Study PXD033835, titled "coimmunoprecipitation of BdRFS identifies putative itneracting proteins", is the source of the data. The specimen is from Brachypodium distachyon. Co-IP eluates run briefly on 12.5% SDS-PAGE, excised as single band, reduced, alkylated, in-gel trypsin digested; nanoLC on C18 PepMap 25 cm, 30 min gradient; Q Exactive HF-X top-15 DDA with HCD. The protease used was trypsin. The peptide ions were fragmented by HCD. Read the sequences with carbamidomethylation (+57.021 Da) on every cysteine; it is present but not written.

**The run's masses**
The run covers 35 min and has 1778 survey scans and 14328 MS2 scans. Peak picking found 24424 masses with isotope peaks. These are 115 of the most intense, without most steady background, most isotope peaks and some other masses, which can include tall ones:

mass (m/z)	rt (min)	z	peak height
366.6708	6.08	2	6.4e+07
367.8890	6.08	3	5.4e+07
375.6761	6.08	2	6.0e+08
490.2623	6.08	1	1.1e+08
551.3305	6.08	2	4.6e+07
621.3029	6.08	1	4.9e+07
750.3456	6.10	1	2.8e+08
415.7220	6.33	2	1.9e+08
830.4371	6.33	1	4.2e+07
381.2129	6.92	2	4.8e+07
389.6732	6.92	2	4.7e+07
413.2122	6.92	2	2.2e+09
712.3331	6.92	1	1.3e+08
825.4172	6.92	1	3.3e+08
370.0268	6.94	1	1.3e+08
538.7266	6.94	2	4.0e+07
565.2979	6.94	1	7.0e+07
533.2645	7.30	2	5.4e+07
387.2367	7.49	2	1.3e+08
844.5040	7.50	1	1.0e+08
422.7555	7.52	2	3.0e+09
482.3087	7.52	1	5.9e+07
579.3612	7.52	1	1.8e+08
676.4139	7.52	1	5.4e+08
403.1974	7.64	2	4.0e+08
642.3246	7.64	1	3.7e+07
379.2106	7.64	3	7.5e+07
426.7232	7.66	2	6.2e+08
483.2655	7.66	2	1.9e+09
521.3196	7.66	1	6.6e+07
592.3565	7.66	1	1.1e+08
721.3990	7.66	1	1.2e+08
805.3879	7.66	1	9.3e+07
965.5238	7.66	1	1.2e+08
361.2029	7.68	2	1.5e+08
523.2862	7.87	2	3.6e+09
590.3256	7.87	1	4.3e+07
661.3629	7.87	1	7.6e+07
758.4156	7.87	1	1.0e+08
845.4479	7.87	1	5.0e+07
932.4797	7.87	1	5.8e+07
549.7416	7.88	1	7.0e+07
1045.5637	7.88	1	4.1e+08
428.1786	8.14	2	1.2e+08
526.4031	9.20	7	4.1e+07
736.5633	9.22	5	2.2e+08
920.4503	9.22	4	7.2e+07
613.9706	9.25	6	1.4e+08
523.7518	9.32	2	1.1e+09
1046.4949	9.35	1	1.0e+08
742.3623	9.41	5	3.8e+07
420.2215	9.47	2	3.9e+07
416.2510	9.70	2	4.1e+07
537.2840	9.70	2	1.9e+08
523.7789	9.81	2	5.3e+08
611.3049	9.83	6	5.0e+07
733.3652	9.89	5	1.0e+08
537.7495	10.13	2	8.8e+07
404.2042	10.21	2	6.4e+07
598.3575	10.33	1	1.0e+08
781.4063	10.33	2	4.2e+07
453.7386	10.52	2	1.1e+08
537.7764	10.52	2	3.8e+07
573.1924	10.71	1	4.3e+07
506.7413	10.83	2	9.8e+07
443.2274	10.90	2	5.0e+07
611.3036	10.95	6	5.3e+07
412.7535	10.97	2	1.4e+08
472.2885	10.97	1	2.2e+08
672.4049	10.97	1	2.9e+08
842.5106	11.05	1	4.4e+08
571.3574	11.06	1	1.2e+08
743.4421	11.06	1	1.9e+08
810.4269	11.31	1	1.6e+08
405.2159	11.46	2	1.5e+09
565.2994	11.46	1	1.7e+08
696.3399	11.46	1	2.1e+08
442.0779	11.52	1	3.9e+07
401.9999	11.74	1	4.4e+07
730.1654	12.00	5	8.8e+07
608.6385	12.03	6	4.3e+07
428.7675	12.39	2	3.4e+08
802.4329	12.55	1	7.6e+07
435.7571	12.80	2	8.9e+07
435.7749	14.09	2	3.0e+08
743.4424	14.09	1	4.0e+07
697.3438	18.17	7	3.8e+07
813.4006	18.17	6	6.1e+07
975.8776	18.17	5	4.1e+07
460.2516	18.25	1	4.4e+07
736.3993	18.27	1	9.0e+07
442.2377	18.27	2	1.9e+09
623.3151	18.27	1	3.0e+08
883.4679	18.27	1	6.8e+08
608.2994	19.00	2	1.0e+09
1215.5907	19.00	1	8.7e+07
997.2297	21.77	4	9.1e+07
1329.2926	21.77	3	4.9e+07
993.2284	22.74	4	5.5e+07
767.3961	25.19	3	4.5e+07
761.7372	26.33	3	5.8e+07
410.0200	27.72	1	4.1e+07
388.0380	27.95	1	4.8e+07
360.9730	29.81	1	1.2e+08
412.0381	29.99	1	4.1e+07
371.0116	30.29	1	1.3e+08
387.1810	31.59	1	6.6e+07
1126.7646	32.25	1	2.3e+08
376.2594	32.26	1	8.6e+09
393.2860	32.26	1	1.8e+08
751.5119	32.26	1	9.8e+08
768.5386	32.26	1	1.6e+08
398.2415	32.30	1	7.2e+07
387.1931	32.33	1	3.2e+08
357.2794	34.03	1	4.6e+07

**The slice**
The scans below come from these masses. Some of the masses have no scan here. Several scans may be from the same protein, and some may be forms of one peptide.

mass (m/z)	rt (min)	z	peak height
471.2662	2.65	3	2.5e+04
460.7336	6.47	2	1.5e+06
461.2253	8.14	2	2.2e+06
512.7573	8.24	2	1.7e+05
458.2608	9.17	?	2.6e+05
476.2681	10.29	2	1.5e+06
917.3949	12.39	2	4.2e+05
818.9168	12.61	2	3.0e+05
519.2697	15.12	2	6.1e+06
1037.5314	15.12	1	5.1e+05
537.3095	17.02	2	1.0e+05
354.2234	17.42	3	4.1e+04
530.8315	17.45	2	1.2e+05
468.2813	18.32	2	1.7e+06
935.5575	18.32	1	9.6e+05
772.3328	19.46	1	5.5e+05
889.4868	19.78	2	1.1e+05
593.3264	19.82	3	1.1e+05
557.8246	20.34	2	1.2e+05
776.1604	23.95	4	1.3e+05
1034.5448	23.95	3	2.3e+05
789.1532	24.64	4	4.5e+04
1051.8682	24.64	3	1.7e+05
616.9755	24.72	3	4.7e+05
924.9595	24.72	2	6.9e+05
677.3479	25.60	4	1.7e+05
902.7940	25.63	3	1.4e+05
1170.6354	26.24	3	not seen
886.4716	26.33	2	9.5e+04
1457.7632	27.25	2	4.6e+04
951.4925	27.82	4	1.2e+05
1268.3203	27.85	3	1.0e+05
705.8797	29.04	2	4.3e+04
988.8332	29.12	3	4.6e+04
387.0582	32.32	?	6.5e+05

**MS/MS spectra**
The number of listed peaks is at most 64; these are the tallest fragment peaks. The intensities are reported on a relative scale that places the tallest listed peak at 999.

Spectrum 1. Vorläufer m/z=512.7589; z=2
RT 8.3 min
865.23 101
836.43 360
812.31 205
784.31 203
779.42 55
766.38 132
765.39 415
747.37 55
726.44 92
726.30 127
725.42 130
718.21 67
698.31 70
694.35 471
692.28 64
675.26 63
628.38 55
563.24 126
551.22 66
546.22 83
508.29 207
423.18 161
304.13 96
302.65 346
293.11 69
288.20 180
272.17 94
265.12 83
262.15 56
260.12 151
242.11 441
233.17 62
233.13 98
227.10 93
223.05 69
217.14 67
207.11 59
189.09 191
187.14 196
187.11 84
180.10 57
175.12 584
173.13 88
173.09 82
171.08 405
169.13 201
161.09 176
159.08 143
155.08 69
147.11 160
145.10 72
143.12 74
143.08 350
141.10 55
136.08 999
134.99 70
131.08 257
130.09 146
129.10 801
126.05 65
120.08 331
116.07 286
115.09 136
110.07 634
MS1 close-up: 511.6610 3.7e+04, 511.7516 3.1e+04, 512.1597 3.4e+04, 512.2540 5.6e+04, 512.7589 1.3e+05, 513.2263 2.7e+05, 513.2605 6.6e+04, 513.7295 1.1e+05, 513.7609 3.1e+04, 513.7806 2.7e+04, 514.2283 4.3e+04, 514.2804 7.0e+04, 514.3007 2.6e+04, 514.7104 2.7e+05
Labelled peaks:
| m/z | ion |
|---|---|
| 175.12 | y1 +R |
| 508.29 | y4 +SVF |
| 694.35 | y6 +GE |
| 765.39 | y7 +A |
| 836.43 | y8 +A |
| 189.09 | b2 +ST |
| 260.12 | b3 +A |
| 171.08 | b2-H2O |
| 242.11 | b3-H2O |
| 161.09 | a2 |
| 120.08 | imm. F |
Best match: STAAGESVFR
Probability: 99%
From: Lipoxygenase (LOC100821461, A0A0Q3GTH3)

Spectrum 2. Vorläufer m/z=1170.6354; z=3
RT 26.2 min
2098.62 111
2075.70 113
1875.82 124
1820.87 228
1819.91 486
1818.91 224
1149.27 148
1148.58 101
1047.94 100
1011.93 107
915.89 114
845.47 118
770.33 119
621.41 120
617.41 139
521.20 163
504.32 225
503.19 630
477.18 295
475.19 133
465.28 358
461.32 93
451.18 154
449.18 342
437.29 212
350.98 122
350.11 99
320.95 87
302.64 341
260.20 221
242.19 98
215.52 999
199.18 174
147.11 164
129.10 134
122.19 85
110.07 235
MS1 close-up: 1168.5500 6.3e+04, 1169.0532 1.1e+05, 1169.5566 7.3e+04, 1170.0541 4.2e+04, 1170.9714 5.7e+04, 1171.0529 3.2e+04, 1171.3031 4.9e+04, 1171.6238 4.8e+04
Labelled peaks: none
Best match: unknown

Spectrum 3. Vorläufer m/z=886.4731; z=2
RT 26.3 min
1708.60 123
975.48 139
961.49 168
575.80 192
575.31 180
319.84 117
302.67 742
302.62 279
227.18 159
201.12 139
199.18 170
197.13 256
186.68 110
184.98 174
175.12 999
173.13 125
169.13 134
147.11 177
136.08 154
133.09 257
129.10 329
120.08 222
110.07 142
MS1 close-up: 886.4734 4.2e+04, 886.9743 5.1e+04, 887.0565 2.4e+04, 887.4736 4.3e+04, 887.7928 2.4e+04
Labelled peaks: none
Best match: not identified

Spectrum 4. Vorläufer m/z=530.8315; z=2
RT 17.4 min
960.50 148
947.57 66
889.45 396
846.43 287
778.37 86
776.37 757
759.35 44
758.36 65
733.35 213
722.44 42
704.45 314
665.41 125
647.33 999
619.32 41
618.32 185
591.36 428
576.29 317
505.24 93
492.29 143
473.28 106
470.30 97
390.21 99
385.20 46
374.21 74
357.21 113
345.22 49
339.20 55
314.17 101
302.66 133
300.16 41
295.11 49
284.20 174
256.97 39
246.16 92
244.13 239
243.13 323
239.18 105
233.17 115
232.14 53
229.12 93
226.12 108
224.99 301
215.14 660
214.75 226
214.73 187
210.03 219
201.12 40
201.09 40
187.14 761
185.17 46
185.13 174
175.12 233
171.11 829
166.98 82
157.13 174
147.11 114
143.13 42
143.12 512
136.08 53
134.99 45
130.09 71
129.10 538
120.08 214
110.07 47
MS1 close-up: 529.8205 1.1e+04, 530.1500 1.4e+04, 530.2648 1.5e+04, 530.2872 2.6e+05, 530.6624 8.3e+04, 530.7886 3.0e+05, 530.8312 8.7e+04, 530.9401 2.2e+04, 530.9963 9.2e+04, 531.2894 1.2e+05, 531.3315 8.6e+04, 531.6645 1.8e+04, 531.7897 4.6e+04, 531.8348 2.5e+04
Labelled peaks:
| m/z | ion |
|---|---|
| 175.12 | y1 +R |
| 232.14 | y2 +G |
| 345.22 | y3 +I |
| 492.29 | y4 +F |
| 591.36 | y5 +V |
| 704.45 | y6 +I |
| 947.57 | y8 +N[+0.9840]K |
| 229.12 | b2 +IN[+0.9840] |
| 357.21 | b3 +K |
| 470.30 | b4 +I |
| 339.20 | b3-H2O |
| 201.12 | a2 |
| 120.08 | imm. F |
Best match: IN[+0.9840]KIVFIGR
Probability: 90%
From: CobW C-terminal domain-containing protein (LOC100836558, I1IDJ6)

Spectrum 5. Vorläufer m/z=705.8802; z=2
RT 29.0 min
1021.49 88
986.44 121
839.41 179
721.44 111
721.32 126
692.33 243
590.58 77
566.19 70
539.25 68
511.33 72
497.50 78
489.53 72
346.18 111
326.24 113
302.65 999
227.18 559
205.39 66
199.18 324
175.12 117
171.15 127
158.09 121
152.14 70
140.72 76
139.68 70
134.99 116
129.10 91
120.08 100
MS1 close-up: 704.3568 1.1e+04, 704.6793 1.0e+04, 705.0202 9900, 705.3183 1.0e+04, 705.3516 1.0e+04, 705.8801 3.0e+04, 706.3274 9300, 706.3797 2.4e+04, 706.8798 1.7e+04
Labelled peaks:
| m/z | ion |
|---|---|
| 175.12 | y1 +R |
| 692.33 | y6 |
| 839.41 | y7 +F |
| 986.44 | y8 +M[+15.9949] |
| 227.18 | b2 +LI |
| 326.24 | b3 +V |
| 158.09 | y1-NH3 |
| 199.18 | a2 |
| 346.18 | int. VVM[+15.9949] |
| 120.08 | imm. F |
Best match: LIVVM[+15.9949]FPSFGER
Probability: 95%
From: Cysteine synthase (LOC100839817, I1HC84)

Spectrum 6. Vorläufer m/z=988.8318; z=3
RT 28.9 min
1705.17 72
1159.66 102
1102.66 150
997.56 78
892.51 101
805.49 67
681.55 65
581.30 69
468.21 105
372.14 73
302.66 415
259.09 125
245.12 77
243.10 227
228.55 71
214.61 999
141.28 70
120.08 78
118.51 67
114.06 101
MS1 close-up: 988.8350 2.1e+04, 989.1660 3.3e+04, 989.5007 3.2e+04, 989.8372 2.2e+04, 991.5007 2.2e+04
Labelled peaks:
| m/z | ion |
|---|---|
| 805.49 | y7 |
| 892.51 | y8 +S |
| 1102.66 | y10 +PL |
| 1159.66 | y11 +G |
| 114.06 | b1 +[+42.0106]-A |
| 243.10 | b2 +E |
| 372.14 | b3 +E |
| 120.08 | imm. F |
Best match: [+42.0106]-AEEPATGKKEEEEFSTGPLSVLM[+15.9949]LSVK
Probability: 90%
From: a variant or close relative of Small nuclear ribonucleoprotein Sm D2 (LOC100831115, I1HVJ4)

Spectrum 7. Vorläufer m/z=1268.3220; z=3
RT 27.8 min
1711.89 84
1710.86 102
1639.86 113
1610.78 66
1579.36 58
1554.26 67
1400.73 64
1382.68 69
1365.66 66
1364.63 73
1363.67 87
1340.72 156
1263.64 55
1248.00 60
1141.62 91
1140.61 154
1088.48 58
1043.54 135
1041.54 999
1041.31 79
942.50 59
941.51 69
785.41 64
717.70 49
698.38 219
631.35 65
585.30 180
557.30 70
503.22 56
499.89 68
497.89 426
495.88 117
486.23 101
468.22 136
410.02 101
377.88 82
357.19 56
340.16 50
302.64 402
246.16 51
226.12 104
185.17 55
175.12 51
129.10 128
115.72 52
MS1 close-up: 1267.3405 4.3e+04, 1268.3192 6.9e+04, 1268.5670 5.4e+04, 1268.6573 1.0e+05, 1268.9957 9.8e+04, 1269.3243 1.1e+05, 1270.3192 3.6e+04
Labelled peaks:
| m/z | ion |
|---|---|
| 175.12 | y1 +R |
| 246.16 | y2 +A |
| 631.35 | y6 |
| 1041.54 | y10 |
| 1140.61 | y11 +V |
| 1340.72 | y13 +SL |
| 1639.86 | y16 +GEL |
| 357.19 | b4 |
| 486.23 | b5 +E |
| 585.30 | b6 +V |
| 698.38 | b7 +L |
| 785.41 | b8 +S |
| 941.51 | b10 +GV |
| 1363.67 | b13 +M[+15.9949]FQ |
| 557.30 | y5-NH3 |
| 340.16 | b4-NH3 |
| 468.22 | b5-H2O |
| 226.12 | int. QP |
| 503.22 | int. PFEE |
Best match: GGNKEVLSGVM[+15.9949]FQPFEEVKAGELSLVPQGQGQSLAR
Probability: 90%
From: Ferritin (LOC100837024, I1IV67)

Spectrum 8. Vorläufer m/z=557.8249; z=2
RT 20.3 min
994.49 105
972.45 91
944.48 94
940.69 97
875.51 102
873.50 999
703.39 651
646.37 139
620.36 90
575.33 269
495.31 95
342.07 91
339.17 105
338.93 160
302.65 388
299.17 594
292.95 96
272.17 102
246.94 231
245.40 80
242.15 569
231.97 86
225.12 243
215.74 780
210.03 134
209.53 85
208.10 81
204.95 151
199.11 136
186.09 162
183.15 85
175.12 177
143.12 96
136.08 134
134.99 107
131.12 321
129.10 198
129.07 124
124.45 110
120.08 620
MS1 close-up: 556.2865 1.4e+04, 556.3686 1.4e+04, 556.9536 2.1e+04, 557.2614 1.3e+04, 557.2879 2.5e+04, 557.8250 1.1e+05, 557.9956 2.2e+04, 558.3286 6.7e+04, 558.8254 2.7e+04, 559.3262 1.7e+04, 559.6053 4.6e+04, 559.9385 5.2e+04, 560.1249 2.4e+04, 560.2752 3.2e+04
Labelled peaks:
| m/z | ion |
|---|---|
| 175.12 | y1 +R |
| 272.17 | y2 +P |
| 575.33 | y5 +GFV |
| 646.37 | y6 +A |
| 703.39 | y7 +G |
| 873.50 | y9 +GI |
| 242.15 | b2 +IQ |
| 299.17 | b3 +G |
| 225.12 | b2-NH3 |
| 129.07 | int. GA |
| 186.09 | int. QG |
| 120.08 | imm. F |
Best match: IQGIGAGFVPR
Probability: 99%
From: Cysteine synthase (LOC100839817, I1HC84)

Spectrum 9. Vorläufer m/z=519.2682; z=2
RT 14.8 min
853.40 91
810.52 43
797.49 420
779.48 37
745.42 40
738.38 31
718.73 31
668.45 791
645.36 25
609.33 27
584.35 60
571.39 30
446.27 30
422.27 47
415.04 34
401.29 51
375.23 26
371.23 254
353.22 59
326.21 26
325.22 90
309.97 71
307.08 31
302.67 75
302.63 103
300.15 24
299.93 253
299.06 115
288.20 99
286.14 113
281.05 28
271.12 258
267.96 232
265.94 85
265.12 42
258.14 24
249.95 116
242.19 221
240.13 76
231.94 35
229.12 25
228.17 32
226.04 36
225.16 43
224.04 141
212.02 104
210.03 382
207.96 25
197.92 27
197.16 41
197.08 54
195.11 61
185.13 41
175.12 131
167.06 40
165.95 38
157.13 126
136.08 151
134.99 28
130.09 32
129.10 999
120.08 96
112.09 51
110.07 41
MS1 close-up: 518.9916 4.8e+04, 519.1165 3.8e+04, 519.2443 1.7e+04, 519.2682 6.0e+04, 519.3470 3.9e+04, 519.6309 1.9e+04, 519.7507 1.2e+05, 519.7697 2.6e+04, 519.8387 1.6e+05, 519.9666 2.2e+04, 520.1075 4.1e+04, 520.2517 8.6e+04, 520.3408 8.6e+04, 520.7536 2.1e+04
Labelled peaks:
| m/z | ion |
|---|---|
| 175.12 | y1 +R |
| 288.20 | y2 +I |
| 375.23 | y3 +S |
| 446.27 | y4 +A |
| 609.33 | y5 +Y |
| 738.38 | y6 +E |
| 853.40 | y7 +D |
| 185.13 | b2 +AL |
| 300.15 | b3 +D |
| 157.13 | a2 |
| 112.09 | imm. R-NH3 |
| 136.08 | imm. Y |
Best match: ALDEYASIR
Probability: 90%
From: a variant or close relative of 26S proteasome non-ATPase regulatory subunit 1 homolog (LOC100828654, I1J1K3)

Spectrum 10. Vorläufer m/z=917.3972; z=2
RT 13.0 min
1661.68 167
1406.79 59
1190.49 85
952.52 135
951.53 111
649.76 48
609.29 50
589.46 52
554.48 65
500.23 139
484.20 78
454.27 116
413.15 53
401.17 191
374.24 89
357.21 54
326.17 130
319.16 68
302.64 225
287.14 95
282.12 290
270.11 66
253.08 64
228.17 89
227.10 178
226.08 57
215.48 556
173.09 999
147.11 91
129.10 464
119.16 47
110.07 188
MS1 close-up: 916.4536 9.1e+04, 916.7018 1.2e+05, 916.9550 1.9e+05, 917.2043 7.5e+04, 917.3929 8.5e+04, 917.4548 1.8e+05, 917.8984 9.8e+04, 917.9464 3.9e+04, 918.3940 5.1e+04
Labelled peaks: none
Best match: unidentified

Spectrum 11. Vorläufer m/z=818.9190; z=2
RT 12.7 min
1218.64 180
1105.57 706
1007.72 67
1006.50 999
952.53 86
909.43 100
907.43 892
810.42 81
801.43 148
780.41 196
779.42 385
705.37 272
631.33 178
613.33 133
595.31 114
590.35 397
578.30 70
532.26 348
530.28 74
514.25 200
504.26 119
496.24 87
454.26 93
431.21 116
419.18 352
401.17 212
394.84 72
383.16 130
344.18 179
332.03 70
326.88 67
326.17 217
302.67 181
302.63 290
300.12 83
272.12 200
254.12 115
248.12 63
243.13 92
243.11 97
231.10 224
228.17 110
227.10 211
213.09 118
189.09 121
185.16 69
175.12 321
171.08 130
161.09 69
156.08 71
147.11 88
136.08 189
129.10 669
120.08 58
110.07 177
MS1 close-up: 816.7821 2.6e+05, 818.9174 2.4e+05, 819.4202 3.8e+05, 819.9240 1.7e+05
Labelled peaks:
| m/z | ion |
|---|---|
| 175.12 | y1 +R |
| 590.35 | y5 |
| 705.37 | y6 +D |
| 907.43 | y8 +SD |
| 1006.50 | y9 +V |
| 1105.57 | y10 +V |
| 1218.64 | y11 +L |
| 189.09 | b2 +TS |
| 419.18 | b4 +TE |
| 532.26 | b5 +L |
| 631.33 | b6 +V |
| 171.08 | b2-H2O |
| 272.12 | b3-H2O |
| 401.17 | b4-H2O |
| 514.25 | b5-H2O |
| 613.33 | b6-H2O |
| 161.09 | a2 |
| 504.26 | a5 |
| 213.09 | int. TE-H2O |
| 231.10 | int. TE |
| 243.13 | int. EL |
| 326.17 | int. TEL-H2O |
| 344.18 | int. TEL |
| 431.21 | int. STEL |
Best match: TSTELVVSDDGKMVR
Probability: 99%
From: HTH La-type RNA-binding domain-containing protein (LOC100831659, I1I957)

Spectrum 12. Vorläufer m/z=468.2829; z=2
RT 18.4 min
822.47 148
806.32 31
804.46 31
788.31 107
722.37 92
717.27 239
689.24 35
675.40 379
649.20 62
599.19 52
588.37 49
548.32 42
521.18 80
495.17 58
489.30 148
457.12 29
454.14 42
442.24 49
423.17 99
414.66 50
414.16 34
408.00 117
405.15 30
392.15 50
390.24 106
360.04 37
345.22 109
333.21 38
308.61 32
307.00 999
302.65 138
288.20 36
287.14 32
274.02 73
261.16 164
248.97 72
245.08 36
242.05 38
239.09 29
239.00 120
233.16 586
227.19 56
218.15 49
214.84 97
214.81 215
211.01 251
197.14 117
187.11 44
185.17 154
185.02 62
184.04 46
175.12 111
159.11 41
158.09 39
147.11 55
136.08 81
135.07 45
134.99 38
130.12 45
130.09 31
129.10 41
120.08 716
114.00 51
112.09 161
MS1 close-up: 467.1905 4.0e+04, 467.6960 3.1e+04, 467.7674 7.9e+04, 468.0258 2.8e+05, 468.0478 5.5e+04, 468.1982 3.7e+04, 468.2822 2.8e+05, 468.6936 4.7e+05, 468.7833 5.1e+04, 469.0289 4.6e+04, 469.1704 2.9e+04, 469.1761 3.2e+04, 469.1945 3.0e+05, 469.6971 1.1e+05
Labelled peaks:
| m/z | ion |
|---|---|
| 147.11 | y1 +K |
| 333.21 | y3 +SV |
| 390.24 | y4 +G |
| 489.30 | y5 +V |
| 588.37 | y6 +V |
| 675.40 | y7 +S |
| 822.47 | y8 +F |
| 261.16 | b2 +IF |
| 129.10 | y1-H2O |
| 130.09 | y1-NH3 |
| 187.11 | y4-NH3^2 |
| 804.46 | y8-H2O |
| 233.16 | a2 |
| 120.08 | imm. F |
Best match: IFSVVGSVK
Probability: 99%
From: HTH La-type RNA-binding domain-containing protein (LOC100831659, I1I957)

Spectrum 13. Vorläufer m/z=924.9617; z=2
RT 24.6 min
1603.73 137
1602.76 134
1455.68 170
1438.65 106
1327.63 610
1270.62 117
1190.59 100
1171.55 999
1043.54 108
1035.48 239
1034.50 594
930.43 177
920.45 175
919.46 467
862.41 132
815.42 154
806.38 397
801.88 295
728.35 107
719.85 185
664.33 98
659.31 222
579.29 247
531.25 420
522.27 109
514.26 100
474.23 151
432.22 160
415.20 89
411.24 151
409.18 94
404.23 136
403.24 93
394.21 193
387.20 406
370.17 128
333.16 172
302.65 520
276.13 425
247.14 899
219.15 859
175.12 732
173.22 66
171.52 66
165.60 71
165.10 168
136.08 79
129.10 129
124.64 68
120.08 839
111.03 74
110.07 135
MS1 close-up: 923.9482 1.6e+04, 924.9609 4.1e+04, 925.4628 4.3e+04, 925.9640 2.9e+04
Labelled peaks:
| m/z | ion |
|---|---|
| 175.12 | y1 +R |
| 387.20 | y3 +PD |
| 474.23 | y4 +S |
| 531.25 | y5 +G |
| 659.31 | y6 +Q |
| 806.38 | y7 +F |
| 919.46 | y8 +I |
| 1034.50 | y9 +D |
| 1171.55 | y10 +H |
| 1270.62 | y11 +V |
| 1327.63 | y12 +G |
| 664.33 | y12^2 |
| 1455.68 | y13 +Q |
| 728.35 | y13^2 |
| 1602.76 | y14 +F |
| 801.88 | y14^2 |
| 247.14 | b2 +FV |
| 394.21 | b3 +F |
| 522.27 | b4 +Q |
| 579.29 | b5 +G |
| 815.42 | b7 +VH |
| 930.43 | b8 +D |
| 1043.54 | b9 +I |
| 1190.59 | b10 +F |
| 370.17 | y3-NH3 |
| 1438.65 | y13-NH3 |
| 719.85 | y13-NH3^2 |
| 219.15 | a2 |
| 276.13 | int. FQ |
| 333.16 | int. FQG |
| 409.18 | int. GVHD |
| 432.22 | int. VFQG |
| 110.07 | imm. H |
| 120.08 | imm. F |
Best match: FVFQGVHDIFQGSPDR
Probability: 99%
From: CobW C-terminal domain-containing protein (LOC100836558, I1IDJ6)

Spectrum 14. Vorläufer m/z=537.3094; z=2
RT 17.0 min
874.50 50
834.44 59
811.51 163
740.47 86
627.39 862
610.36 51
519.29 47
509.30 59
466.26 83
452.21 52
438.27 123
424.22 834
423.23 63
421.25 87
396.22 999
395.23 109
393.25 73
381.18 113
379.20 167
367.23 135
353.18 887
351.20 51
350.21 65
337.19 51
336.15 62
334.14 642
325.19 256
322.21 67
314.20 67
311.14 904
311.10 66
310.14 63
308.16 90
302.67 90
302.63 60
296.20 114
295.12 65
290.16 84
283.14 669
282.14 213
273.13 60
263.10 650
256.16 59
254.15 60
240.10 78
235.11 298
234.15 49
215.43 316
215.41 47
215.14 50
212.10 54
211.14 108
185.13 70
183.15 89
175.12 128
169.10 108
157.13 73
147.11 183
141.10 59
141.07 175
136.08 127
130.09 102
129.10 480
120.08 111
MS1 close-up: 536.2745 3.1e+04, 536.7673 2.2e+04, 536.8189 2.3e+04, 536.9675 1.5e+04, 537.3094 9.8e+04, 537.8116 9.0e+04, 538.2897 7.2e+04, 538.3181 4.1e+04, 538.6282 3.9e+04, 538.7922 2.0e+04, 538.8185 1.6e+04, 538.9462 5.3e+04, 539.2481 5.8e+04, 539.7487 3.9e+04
Labelled peaks:
| m/z | ion |
|---|---|
| 175.12 | y1 +R |
| 627.39 | y5 |
| 314.20 | y5^2 |
| 740.47 | y6 +L |
| 811.51 | y7 +A |
| 263.10 | b2 +DF |
| 334.14 | b3 +A |
| 610.36 | y5-NH3 |
| 235.11 | a2 |
| 120.08 | imm. F |
Best match: DFALPLKNR
Probability: 95%
From: Oxygen-evolving enhancer protein 3, chloroplastic (BRADI_1g25430v3, A0A2K2DL07)

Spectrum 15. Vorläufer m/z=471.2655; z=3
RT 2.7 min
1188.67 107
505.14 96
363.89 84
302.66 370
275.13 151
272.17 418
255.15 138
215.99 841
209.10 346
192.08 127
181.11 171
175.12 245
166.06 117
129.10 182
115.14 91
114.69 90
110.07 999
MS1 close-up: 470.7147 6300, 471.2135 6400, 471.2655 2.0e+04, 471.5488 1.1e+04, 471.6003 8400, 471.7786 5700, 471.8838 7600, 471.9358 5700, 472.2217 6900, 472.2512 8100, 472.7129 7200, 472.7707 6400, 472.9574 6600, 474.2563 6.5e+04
Labelled peaks: none
Best match: no confident match

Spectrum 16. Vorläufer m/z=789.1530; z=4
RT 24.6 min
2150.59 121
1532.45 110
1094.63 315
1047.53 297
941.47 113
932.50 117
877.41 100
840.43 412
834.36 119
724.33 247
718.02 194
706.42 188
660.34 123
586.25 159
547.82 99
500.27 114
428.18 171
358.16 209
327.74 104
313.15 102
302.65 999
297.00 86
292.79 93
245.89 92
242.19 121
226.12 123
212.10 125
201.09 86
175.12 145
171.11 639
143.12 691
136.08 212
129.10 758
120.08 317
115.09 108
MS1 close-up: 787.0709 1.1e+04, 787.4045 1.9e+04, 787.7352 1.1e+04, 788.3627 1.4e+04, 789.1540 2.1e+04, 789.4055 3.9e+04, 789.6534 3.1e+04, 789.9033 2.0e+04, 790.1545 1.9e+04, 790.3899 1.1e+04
Labelled peaks:
| m/z | ion |
|---|---|
| 175.12 | y1 +R |
| 706.42 | y6 |
| 1094.63 | y9 +PYK |
| 547.82 | y9^2 |
| 840.43 | y15^2 |
| 941.47 | y17^2 +SD |
| 171.11 | b2 +VA |
| 932.50 | b8 |
| 1047.53 | b9 +D |
| 143.12 | a2 |
| 201.09 | int. AE |
| 212.10 | int. PN |
| 226.12 | int. PQ |
| 242.19 | int. LK |
| 313.15 | int. PQS |
| 358.16 | int. EDL |
| 428.18 | int. DPQS |
| 586.25 | int. PNTTGD |
| 120.08 | imm. F |
| 136.08 | imm. Y |
Best match: VAEDLLKYDPQSDPNTTGDPYKTLFVAR
Probability: 90%
From: RRM domain-containing protein (LOC100845610, I1I319)

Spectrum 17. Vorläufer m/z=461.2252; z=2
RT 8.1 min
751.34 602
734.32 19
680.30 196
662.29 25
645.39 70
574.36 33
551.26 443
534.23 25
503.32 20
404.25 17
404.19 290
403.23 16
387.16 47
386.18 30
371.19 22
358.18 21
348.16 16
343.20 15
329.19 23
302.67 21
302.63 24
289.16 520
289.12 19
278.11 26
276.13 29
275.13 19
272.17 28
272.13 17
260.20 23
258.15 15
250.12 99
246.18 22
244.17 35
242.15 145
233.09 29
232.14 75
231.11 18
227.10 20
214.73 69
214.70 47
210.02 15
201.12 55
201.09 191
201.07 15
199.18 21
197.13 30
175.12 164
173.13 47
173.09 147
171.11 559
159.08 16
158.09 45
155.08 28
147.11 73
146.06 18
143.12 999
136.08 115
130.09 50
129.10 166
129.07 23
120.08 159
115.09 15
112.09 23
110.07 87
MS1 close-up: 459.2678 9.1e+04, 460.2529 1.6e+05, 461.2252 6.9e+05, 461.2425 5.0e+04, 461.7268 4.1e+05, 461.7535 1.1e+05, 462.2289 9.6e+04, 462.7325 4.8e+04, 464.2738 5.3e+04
Labelled peaks:
| m/z | ion |
|---|---|
| 175.12 | y1 +R |
| 232.14 | y2 +G |
| 289.16 | y3 +G |
| 404.19 | y4 +N[+0.9840] |
| 551.26 | y5 +F |
| 276.13 | y5^2 |
| 680.30 | y6 +E |
| 751.34 | y7 +A |
| 171.11 | b2 +AV |
| 242.15 | b3 +A |
| 371.19 | b4 +E |
| 158.09 | y1-NH3 |
| 386.18 | y4-H2O |
| 387.16 | y4-NH3 |
| 534.23 | y5-NH3 |
| 662.29 | y6-H2O |
| 143.12 | a2 |
| 343.20 | a4 |
| 173.09 | int. AE-CO |
| 201.09 | int. AE |
| 348.16 | int. AEF |
| 112.09 | imm. R-NH3 |
| 120.08 | imm. F |
Best match: AVAEFN[+0.9840]GGR
Probability: 99%
From: HTH La-type RNA-binding domain-containing protein (LOC100831659, I1I957)

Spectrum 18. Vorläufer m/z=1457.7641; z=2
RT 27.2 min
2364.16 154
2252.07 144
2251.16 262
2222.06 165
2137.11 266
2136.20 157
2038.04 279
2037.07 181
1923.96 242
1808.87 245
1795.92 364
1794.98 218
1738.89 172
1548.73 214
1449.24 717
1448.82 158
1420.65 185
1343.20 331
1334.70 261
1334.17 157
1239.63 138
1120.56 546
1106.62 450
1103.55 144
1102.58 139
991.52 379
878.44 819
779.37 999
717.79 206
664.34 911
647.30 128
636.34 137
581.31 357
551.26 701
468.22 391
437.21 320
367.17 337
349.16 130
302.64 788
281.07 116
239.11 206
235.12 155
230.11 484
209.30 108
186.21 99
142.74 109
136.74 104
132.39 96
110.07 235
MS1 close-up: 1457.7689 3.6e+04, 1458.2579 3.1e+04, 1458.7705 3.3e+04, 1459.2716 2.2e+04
Labelled peaks:
| m/z | ion |
|---|---|
| 1794.98 | y15 |
| 1923.96 | y16 +E |
| 1239.63 | y21^2 |
| 991.52 | b9 |
| 1120.56 | b10 +E |
| 1103.55 | b10-NH3 |
| 1449.24 | precursor-NH3^2 |
| 110.07 | imm. H |
Best match: HVVTTDLPQEALM[+31.9898]VQEFSRLVQSVR
Probability: 35%
From: Uncharacterized protein (LOC100842383, I1GMY3), if the peptide is right

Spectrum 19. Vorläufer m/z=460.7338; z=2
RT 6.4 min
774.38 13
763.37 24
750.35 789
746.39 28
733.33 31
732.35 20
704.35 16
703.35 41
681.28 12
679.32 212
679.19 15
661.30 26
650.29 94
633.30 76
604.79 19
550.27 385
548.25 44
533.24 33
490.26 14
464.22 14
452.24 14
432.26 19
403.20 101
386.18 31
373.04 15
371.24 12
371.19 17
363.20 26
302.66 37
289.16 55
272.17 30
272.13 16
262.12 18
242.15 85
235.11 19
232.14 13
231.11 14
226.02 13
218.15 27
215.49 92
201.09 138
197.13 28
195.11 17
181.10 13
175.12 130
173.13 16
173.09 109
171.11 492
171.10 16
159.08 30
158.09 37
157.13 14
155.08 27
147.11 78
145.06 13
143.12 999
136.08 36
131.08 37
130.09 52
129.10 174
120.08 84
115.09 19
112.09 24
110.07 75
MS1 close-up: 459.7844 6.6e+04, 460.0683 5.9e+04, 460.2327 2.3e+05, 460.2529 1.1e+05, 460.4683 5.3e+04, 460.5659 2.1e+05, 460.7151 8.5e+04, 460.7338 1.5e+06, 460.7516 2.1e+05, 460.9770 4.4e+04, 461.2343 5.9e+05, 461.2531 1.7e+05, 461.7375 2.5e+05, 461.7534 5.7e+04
Compared with scan 17, the neutral mass is about 0.98 Da lighter. Recurring here: scan 17's b2, b3, b4, y1, y2 and y3. Moved by the same mass: that scan's y5 to 550.27, y6 to 679.32, y7 to 750.35.
Labelled peaks:
| m/z | ion |
|---|---|
| 175.12 | y1 +R |
| 232.14 | y2 +G |
| 289.16 | y3 +G |
| 550.27 | y5 +FN |
| 679.32 | y6 +E |
| 750.35 | y7 +A |
| 171.11 | b2 +AV |
| 242.15 | b3 +A |
| 371.19 | b4 +E |
| 158.09 | y1-NH3 |
| 272.13 | y3-NH3 |
| 386.18 | y4-NH3 |
| 533.24 | y5-NH3 |
| 661.30 | y6-H2O |
| 732.35 | y7-H2O |
| 733.33 | y7-NH3 |
| 143.12 | a2 |
| 173.09 | int. AE-CO |
| 201.09 | int. AE |
| 262.12 | int. FN |
| 112.09 | imm. R-NH3 |
| 120.08 | imm. F |
Best match: AVAEFNGGR
Probability: 99%
From: HTH La-type RNA-binding domain-containing protein (LOC100831659, I1I957)

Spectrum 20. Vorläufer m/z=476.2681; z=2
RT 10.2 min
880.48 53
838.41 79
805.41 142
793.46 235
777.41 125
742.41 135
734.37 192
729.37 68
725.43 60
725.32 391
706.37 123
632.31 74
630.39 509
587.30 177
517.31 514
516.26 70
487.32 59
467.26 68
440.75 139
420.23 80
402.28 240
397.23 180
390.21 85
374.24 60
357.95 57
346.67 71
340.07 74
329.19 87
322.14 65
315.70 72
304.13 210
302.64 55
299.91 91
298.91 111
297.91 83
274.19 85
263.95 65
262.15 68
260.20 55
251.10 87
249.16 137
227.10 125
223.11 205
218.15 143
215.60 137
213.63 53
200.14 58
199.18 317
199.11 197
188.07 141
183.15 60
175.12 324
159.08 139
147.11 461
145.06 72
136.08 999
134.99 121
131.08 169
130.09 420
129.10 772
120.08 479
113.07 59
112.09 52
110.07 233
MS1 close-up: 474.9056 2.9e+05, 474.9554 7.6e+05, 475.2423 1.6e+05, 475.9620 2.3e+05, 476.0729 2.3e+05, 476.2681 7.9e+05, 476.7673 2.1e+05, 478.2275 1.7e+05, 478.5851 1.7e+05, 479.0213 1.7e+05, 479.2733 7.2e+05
Labelled peaks:
| m/z | ion |
|---|---|
| 147.11 | y1 +K |
| 260.20 | y2 +L |
| 374.24 | y3 +N |
| 630.39 | y6 +KAG |
| 315.70 | y6^2 |
| 793.46 | y7 +Y |
| 397.23 | y7^2 |
| 159.08 | b2 +TG |
| 322.14 | b3 +Y |
| 346.67 | b7^2 |
| 129.10 | y1-H2O |
| 130.09 | y1-NH3 |
| 304.13 | b3-H2O |
| 131.08 | a2 |
| 467.26 | precursor-H2O^2 |
| 136.08 | imm. Y |
Best match: TGYKAGNLK
Probability: 60%
From: Glycosyltransferase 2-like domain-containing protein (LOC100830646, I1I2C2), if the peptide is right

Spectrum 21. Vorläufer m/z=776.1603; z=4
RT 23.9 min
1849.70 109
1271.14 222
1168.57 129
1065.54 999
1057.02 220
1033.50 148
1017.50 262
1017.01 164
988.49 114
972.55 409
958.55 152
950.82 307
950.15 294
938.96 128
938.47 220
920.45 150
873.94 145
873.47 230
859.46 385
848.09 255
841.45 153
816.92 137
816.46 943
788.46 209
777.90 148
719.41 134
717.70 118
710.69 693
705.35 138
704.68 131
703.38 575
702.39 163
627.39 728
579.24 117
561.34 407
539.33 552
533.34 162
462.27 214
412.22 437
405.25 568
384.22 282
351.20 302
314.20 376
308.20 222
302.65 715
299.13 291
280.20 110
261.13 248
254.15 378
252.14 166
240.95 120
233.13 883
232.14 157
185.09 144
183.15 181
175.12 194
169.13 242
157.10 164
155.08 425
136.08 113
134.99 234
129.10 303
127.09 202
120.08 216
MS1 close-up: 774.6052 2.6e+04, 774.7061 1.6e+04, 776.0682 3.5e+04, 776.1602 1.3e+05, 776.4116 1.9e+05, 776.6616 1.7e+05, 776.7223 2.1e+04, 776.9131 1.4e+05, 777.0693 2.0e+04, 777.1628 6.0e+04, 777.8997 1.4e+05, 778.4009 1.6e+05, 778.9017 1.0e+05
Relative to scan 14, the neutral mass is about 2028.01 Da heavier. Recurring here: scan 14's y1, y5 and y5^2.
Labelled peaks:
| m/z | ion |
|---|---|
| 175.12 | y1 +R |
| 627.39 | y5 |
| 314.20 | y5^2 |
| 988.49 | y17^2 |
| 1017.01 | y18^2 +G |
| 1065.54 | y19^2 +P |
| 710.69 | y19^3 |
| 1271.14 | y24^2 |
| 950.15 | y27^3 +PPL |
| 157.10 | b2 +VG |
| 254.15 | b3 +P |
| 351.20 | b4 +P |
| 561.34 | b6 +PL |
| 859.46 | b10 |
| 972.55 | b11 +L |
| 938.47 | b28^3 |
| 1057.02 | y19-NH3^2 |
| 841.45 | b10-H2O |
| 129.10 | a2 |
| 533.34 | a6 |
| 252.14 | int. GPP |
| 299.13 | int. PSGG |
| 308.20 | int. PPL |
| 405.25 | int. PPPL |
| 412.22 | int. PSGGL |
| 120.08 | imm. F |
| 1017.50 | y18^2 iso1 |
Best match: VGPPPLPSGGLPGTENSDEARDFALPLKNR
Probability: 90%
From: Oxygen-evolving enhancer protein 3, chloroplastic (BRADI_1g25430v3, A0A2K2DL07)

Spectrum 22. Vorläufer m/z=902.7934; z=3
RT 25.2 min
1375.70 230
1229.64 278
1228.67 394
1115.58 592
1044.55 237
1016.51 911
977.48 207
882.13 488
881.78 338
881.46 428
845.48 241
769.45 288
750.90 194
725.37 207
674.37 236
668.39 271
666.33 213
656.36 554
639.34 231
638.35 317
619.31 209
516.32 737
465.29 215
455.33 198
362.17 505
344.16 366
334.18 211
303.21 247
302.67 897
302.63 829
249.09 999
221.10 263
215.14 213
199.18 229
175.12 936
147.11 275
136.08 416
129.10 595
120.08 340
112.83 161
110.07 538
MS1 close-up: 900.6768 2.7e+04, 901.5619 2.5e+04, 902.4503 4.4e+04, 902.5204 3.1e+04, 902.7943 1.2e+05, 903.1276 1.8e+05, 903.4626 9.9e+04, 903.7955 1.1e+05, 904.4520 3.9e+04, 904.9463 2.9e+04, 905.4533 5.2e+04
Labelled peaks:
| m/z | ion |
|---|---|
| 175.12 | y1 +R |
| 303.21 | y2 +K |
| 516.32 | y4 +NV |
| 1016.51 | y8 |
| 1115.58 | y9 +V |
| 1228.67 | y10 +L |
| 1375.70 | y11 +M[+15.9949] |
| 1229.64 | y20^2 |
| 249.09 | b2 +M[+15.9949]T |
| 362.17 | b3 +I |
| 619.31 | b5 +EK |
| 845.48 | b7 +LL |
| 666.33 | b11^2 |
| 344.16 | b3-H2O |
| 668.39 | b6-CH4SO |
| 221.10 | a2 |
| 334.18 | a3 |
| 881.46 | precursor-CH4SO^3 |
| 215.14 | int. TI |
| 110.07 | imm. H |
| 136.08 | imm. Y |
Best match: M[+15.9949]TIEKLLEYGHM[+15.9949]LVQEQDNVKR
Probability: 99%
From: Ribulose bisphosphate carboxylase/oxygenase activase, chloroplastic (LOC100836073, I1IJ15)

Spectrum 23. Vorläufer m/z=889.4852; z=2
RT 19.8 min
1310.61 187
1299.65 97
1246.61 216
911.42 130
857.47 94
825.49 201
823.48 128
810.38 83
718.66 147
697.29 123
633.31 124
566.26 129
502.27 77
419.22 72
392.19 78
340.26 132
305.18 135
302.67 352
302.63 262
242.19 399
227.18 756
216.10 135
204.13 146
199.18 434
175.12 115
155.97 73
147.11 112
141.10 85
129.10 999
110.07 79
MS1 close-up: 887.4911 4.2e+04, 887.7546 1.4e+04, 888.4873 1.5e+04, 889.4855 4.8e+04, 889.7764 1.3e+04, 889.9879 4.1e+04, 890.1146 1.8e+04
Labelled peaks:
| m/z | ion |
|---|---|
| 147.11 | y1 +K |
| 204.13 | y2 +G |
| 305.18 | y3 +T |
| 419.22 | y4 +N |
| 566.26 | y5 +M[+15.9949] |
| 697.29 | y6 +M |
| 810.38 | y7 +L |
| 911.42 | y8 +T |
| 1310.61 | y12 |
| 227.18 | b2 +IL |
| 340.26 | b3 +L |
| 129.10 | y1-H2O |
| 1246.61 | y12-CH4SO |
| 199.18 | a2 |
| 857.47 | precursor-CH4SO^2 |
Best match: ILLKGDNITLMM[+15.9949]NTGK
Probability: 90%
Other contenders: ILLKGDNITLM[+15.9949]MNTGK (confidence 10%)
From: Small nuclear ribonucleoprotein E (LOC100836785, I1HWR8)

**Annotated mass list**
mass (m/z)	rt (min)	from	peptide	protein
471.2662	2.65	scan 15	no label	-
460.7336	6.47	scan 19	AVAEFNGGR	HTH La-type RNA-binding domain-containing protein (I1I957)
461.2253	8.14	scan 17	AVAEFN[+0.9840]GGR	HTH La-type RNA-binding domain-containing protein (I1I957)
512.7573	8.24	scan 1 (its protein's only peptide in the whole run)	STAAGESVFR	Lipoxygenase (A0A0Q3GTH3) (rests on one peptide)
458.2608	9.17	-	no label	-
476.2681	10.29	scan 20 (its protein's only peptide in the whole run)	TGYKAGNLK (uncertain)	Glycosyltransferase 2-like domain-containing protein (I1I2C2), if the peptide is right (rests on one peptide)
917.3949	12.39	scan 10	no label	-
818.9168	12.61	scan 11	TSTELVVSDDGKMVR	HTH La-type RNA-binding domain-containing protein (I1I957)
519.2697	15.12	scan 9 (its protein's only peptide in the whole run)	ALDEYASIR	a variant or close relative of 26S proteasome non-ATPase regulatory subunit 1 homolog (I1J1K3) (rests on one peptide)
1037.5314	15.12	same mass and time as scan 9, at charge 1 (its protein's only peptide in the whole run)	ALDEYASIR	a variant or close relative of 26S proteasome non-ATPase regulatory subunit 1 homolog (I1J1K3) (rests on one peptide)
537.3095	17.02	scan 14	DFALPLKNR	Oxygen-evolving enhancer protein 3, chloroplastic (A0A2K2DL07)
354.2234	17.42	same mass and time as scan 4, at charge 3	IN[+0.9840]KIVFIGR	CobW C-terminal domain-containing protein (I1IDJ6)
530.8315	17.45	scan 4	IN[+0.9840]KIVFIGR	CobW C-terminal domain-containing protein (I1IDJ6)
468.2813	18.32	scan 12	IFSVVGSVK	HTH La-type RNA-binding domain-containing protein (I1I957)
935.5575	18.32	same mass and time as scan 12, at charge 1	IFSVVGSVK	HTH La-type RNA-binding domain-containing protein (I1I957)
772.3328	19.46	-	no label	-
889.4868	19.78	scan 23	ILLKGDNITLMM[+15.9949]NTGK (site uncertain)	Small nuclear ribonucleoprotein E (I1HWR8)
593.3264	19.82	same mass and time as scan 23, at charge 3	ILLKGDNITLMM[+15.9949]NTGK (site uncertain)	Small nuclear ribonucleoprotein E (I1HWR8)
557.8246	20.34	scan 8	IQGIGAGFVPR	Cysteine synthase (I1HC84)
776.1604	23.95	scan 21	VGPPPLPSGGLPGTENSDEARDFALPLKNR	Oxygen-evolving enhancer protein 3, chloroplastic (A0A2K2DL07)
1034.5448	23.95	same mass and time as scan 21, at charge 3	VGPPPLPSGGLPGTENSDEARDFALPLKNR	Oxygen-evolving enhancer protein 3, chloroplastic (A0A2K2DL07)
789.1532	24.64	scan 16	VAEDLLKYDPQSDPNTTGDPYKTLFVAR	RRM domain-containing protein (I1I319)
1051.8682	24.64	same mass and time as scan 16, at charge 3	VAEDLLKYDPQSDPNTTGDPYKTLFVAR	RRM domain-containing protein (I1I319)
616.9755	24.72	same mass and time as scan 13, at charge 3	FVFQGVHDIFQGSPDR	CobW C-terminal domain-containing protein (I1IDJ6)
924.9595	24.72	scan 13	FVFQGVHDIFQGSPDR	CobW C-terminal domain-containing protein (I1IDJ6)
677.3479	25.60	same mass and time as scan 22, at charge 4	M[+15.9949]TIEKLLEYGHM[+15.9949]LVQEQDNVKR	Ribulose bisphosphate carboxylase/oxygenase activase, chloroplastic (I1IJ15)
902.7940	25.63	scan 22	M[+15.9949]TIEKLLEYGHM[+15.9949]LVQEQDNVKR	Ribulose bisphosphate carboxylase/oxygenase activase, chloroplastic (I1IJ15)
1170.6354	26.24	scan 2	no label	-
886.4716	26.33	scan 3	no label	-
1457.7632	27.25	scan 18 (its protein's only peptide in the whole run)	HVVTTDLPQEALM[+31.9898]VQEFSRLVQSVR (only a guess)	Uncharacterized protein (I1GMY3), if the peptide is right (rests on one peptide)
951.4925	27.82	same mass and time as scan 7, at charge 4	GGNKEVLSGVM[+15.9949]FQPFEEVKAGELSLVPQGQGQSLAR	Ferritin (I1IV67)
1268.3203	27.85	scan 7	GGNKEVLSGVM[+15.9949]FQPFEEVKAGELSLVPQGQGQSLAR	Ferritin (I1IV67)
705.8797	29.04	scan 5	LIVVM[+15.9949]FPSFGER	Cysteine synthase (I1HC84)
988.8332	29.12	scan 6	[+42.0106]-AEEPATGKKEEEEFSTGPLSVLM[+15.9949]LSVK	a variant or close relative of Small nuclear ribonucleoprotein Sm D2 (I1HVJ4)
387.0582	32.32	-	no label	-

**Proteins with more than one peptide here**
- Scans 4 and 13: 2 peptides of CobW C-terminal domain-containing protein (LOC100836558, I1IDJ6). These scans cover residues 390-405 and 414-422 of its 440 residues.
- Scans 5 and 8: 2 peptides of Cysteine synthase (LOC100839817, I1HC84). These scans cover residues 292-302 and 359-370 of its 391 residues.
- Scans 11, 12, 17 and 19: 3 peptides of HTH La-type RNA-binding domain-containing protein (LOC100831659, I1I957). These scans cover residues 158-172, 207-215 and 261-269 of its 407 residues.
- Scans 14 and 21: 2 peptides of Oxygen-evolving enhancer protein 3, chloroplastic (BRADI_1g25430v3, A0A2K2DL07). These scans cover residues 128-157 of its 270 residues.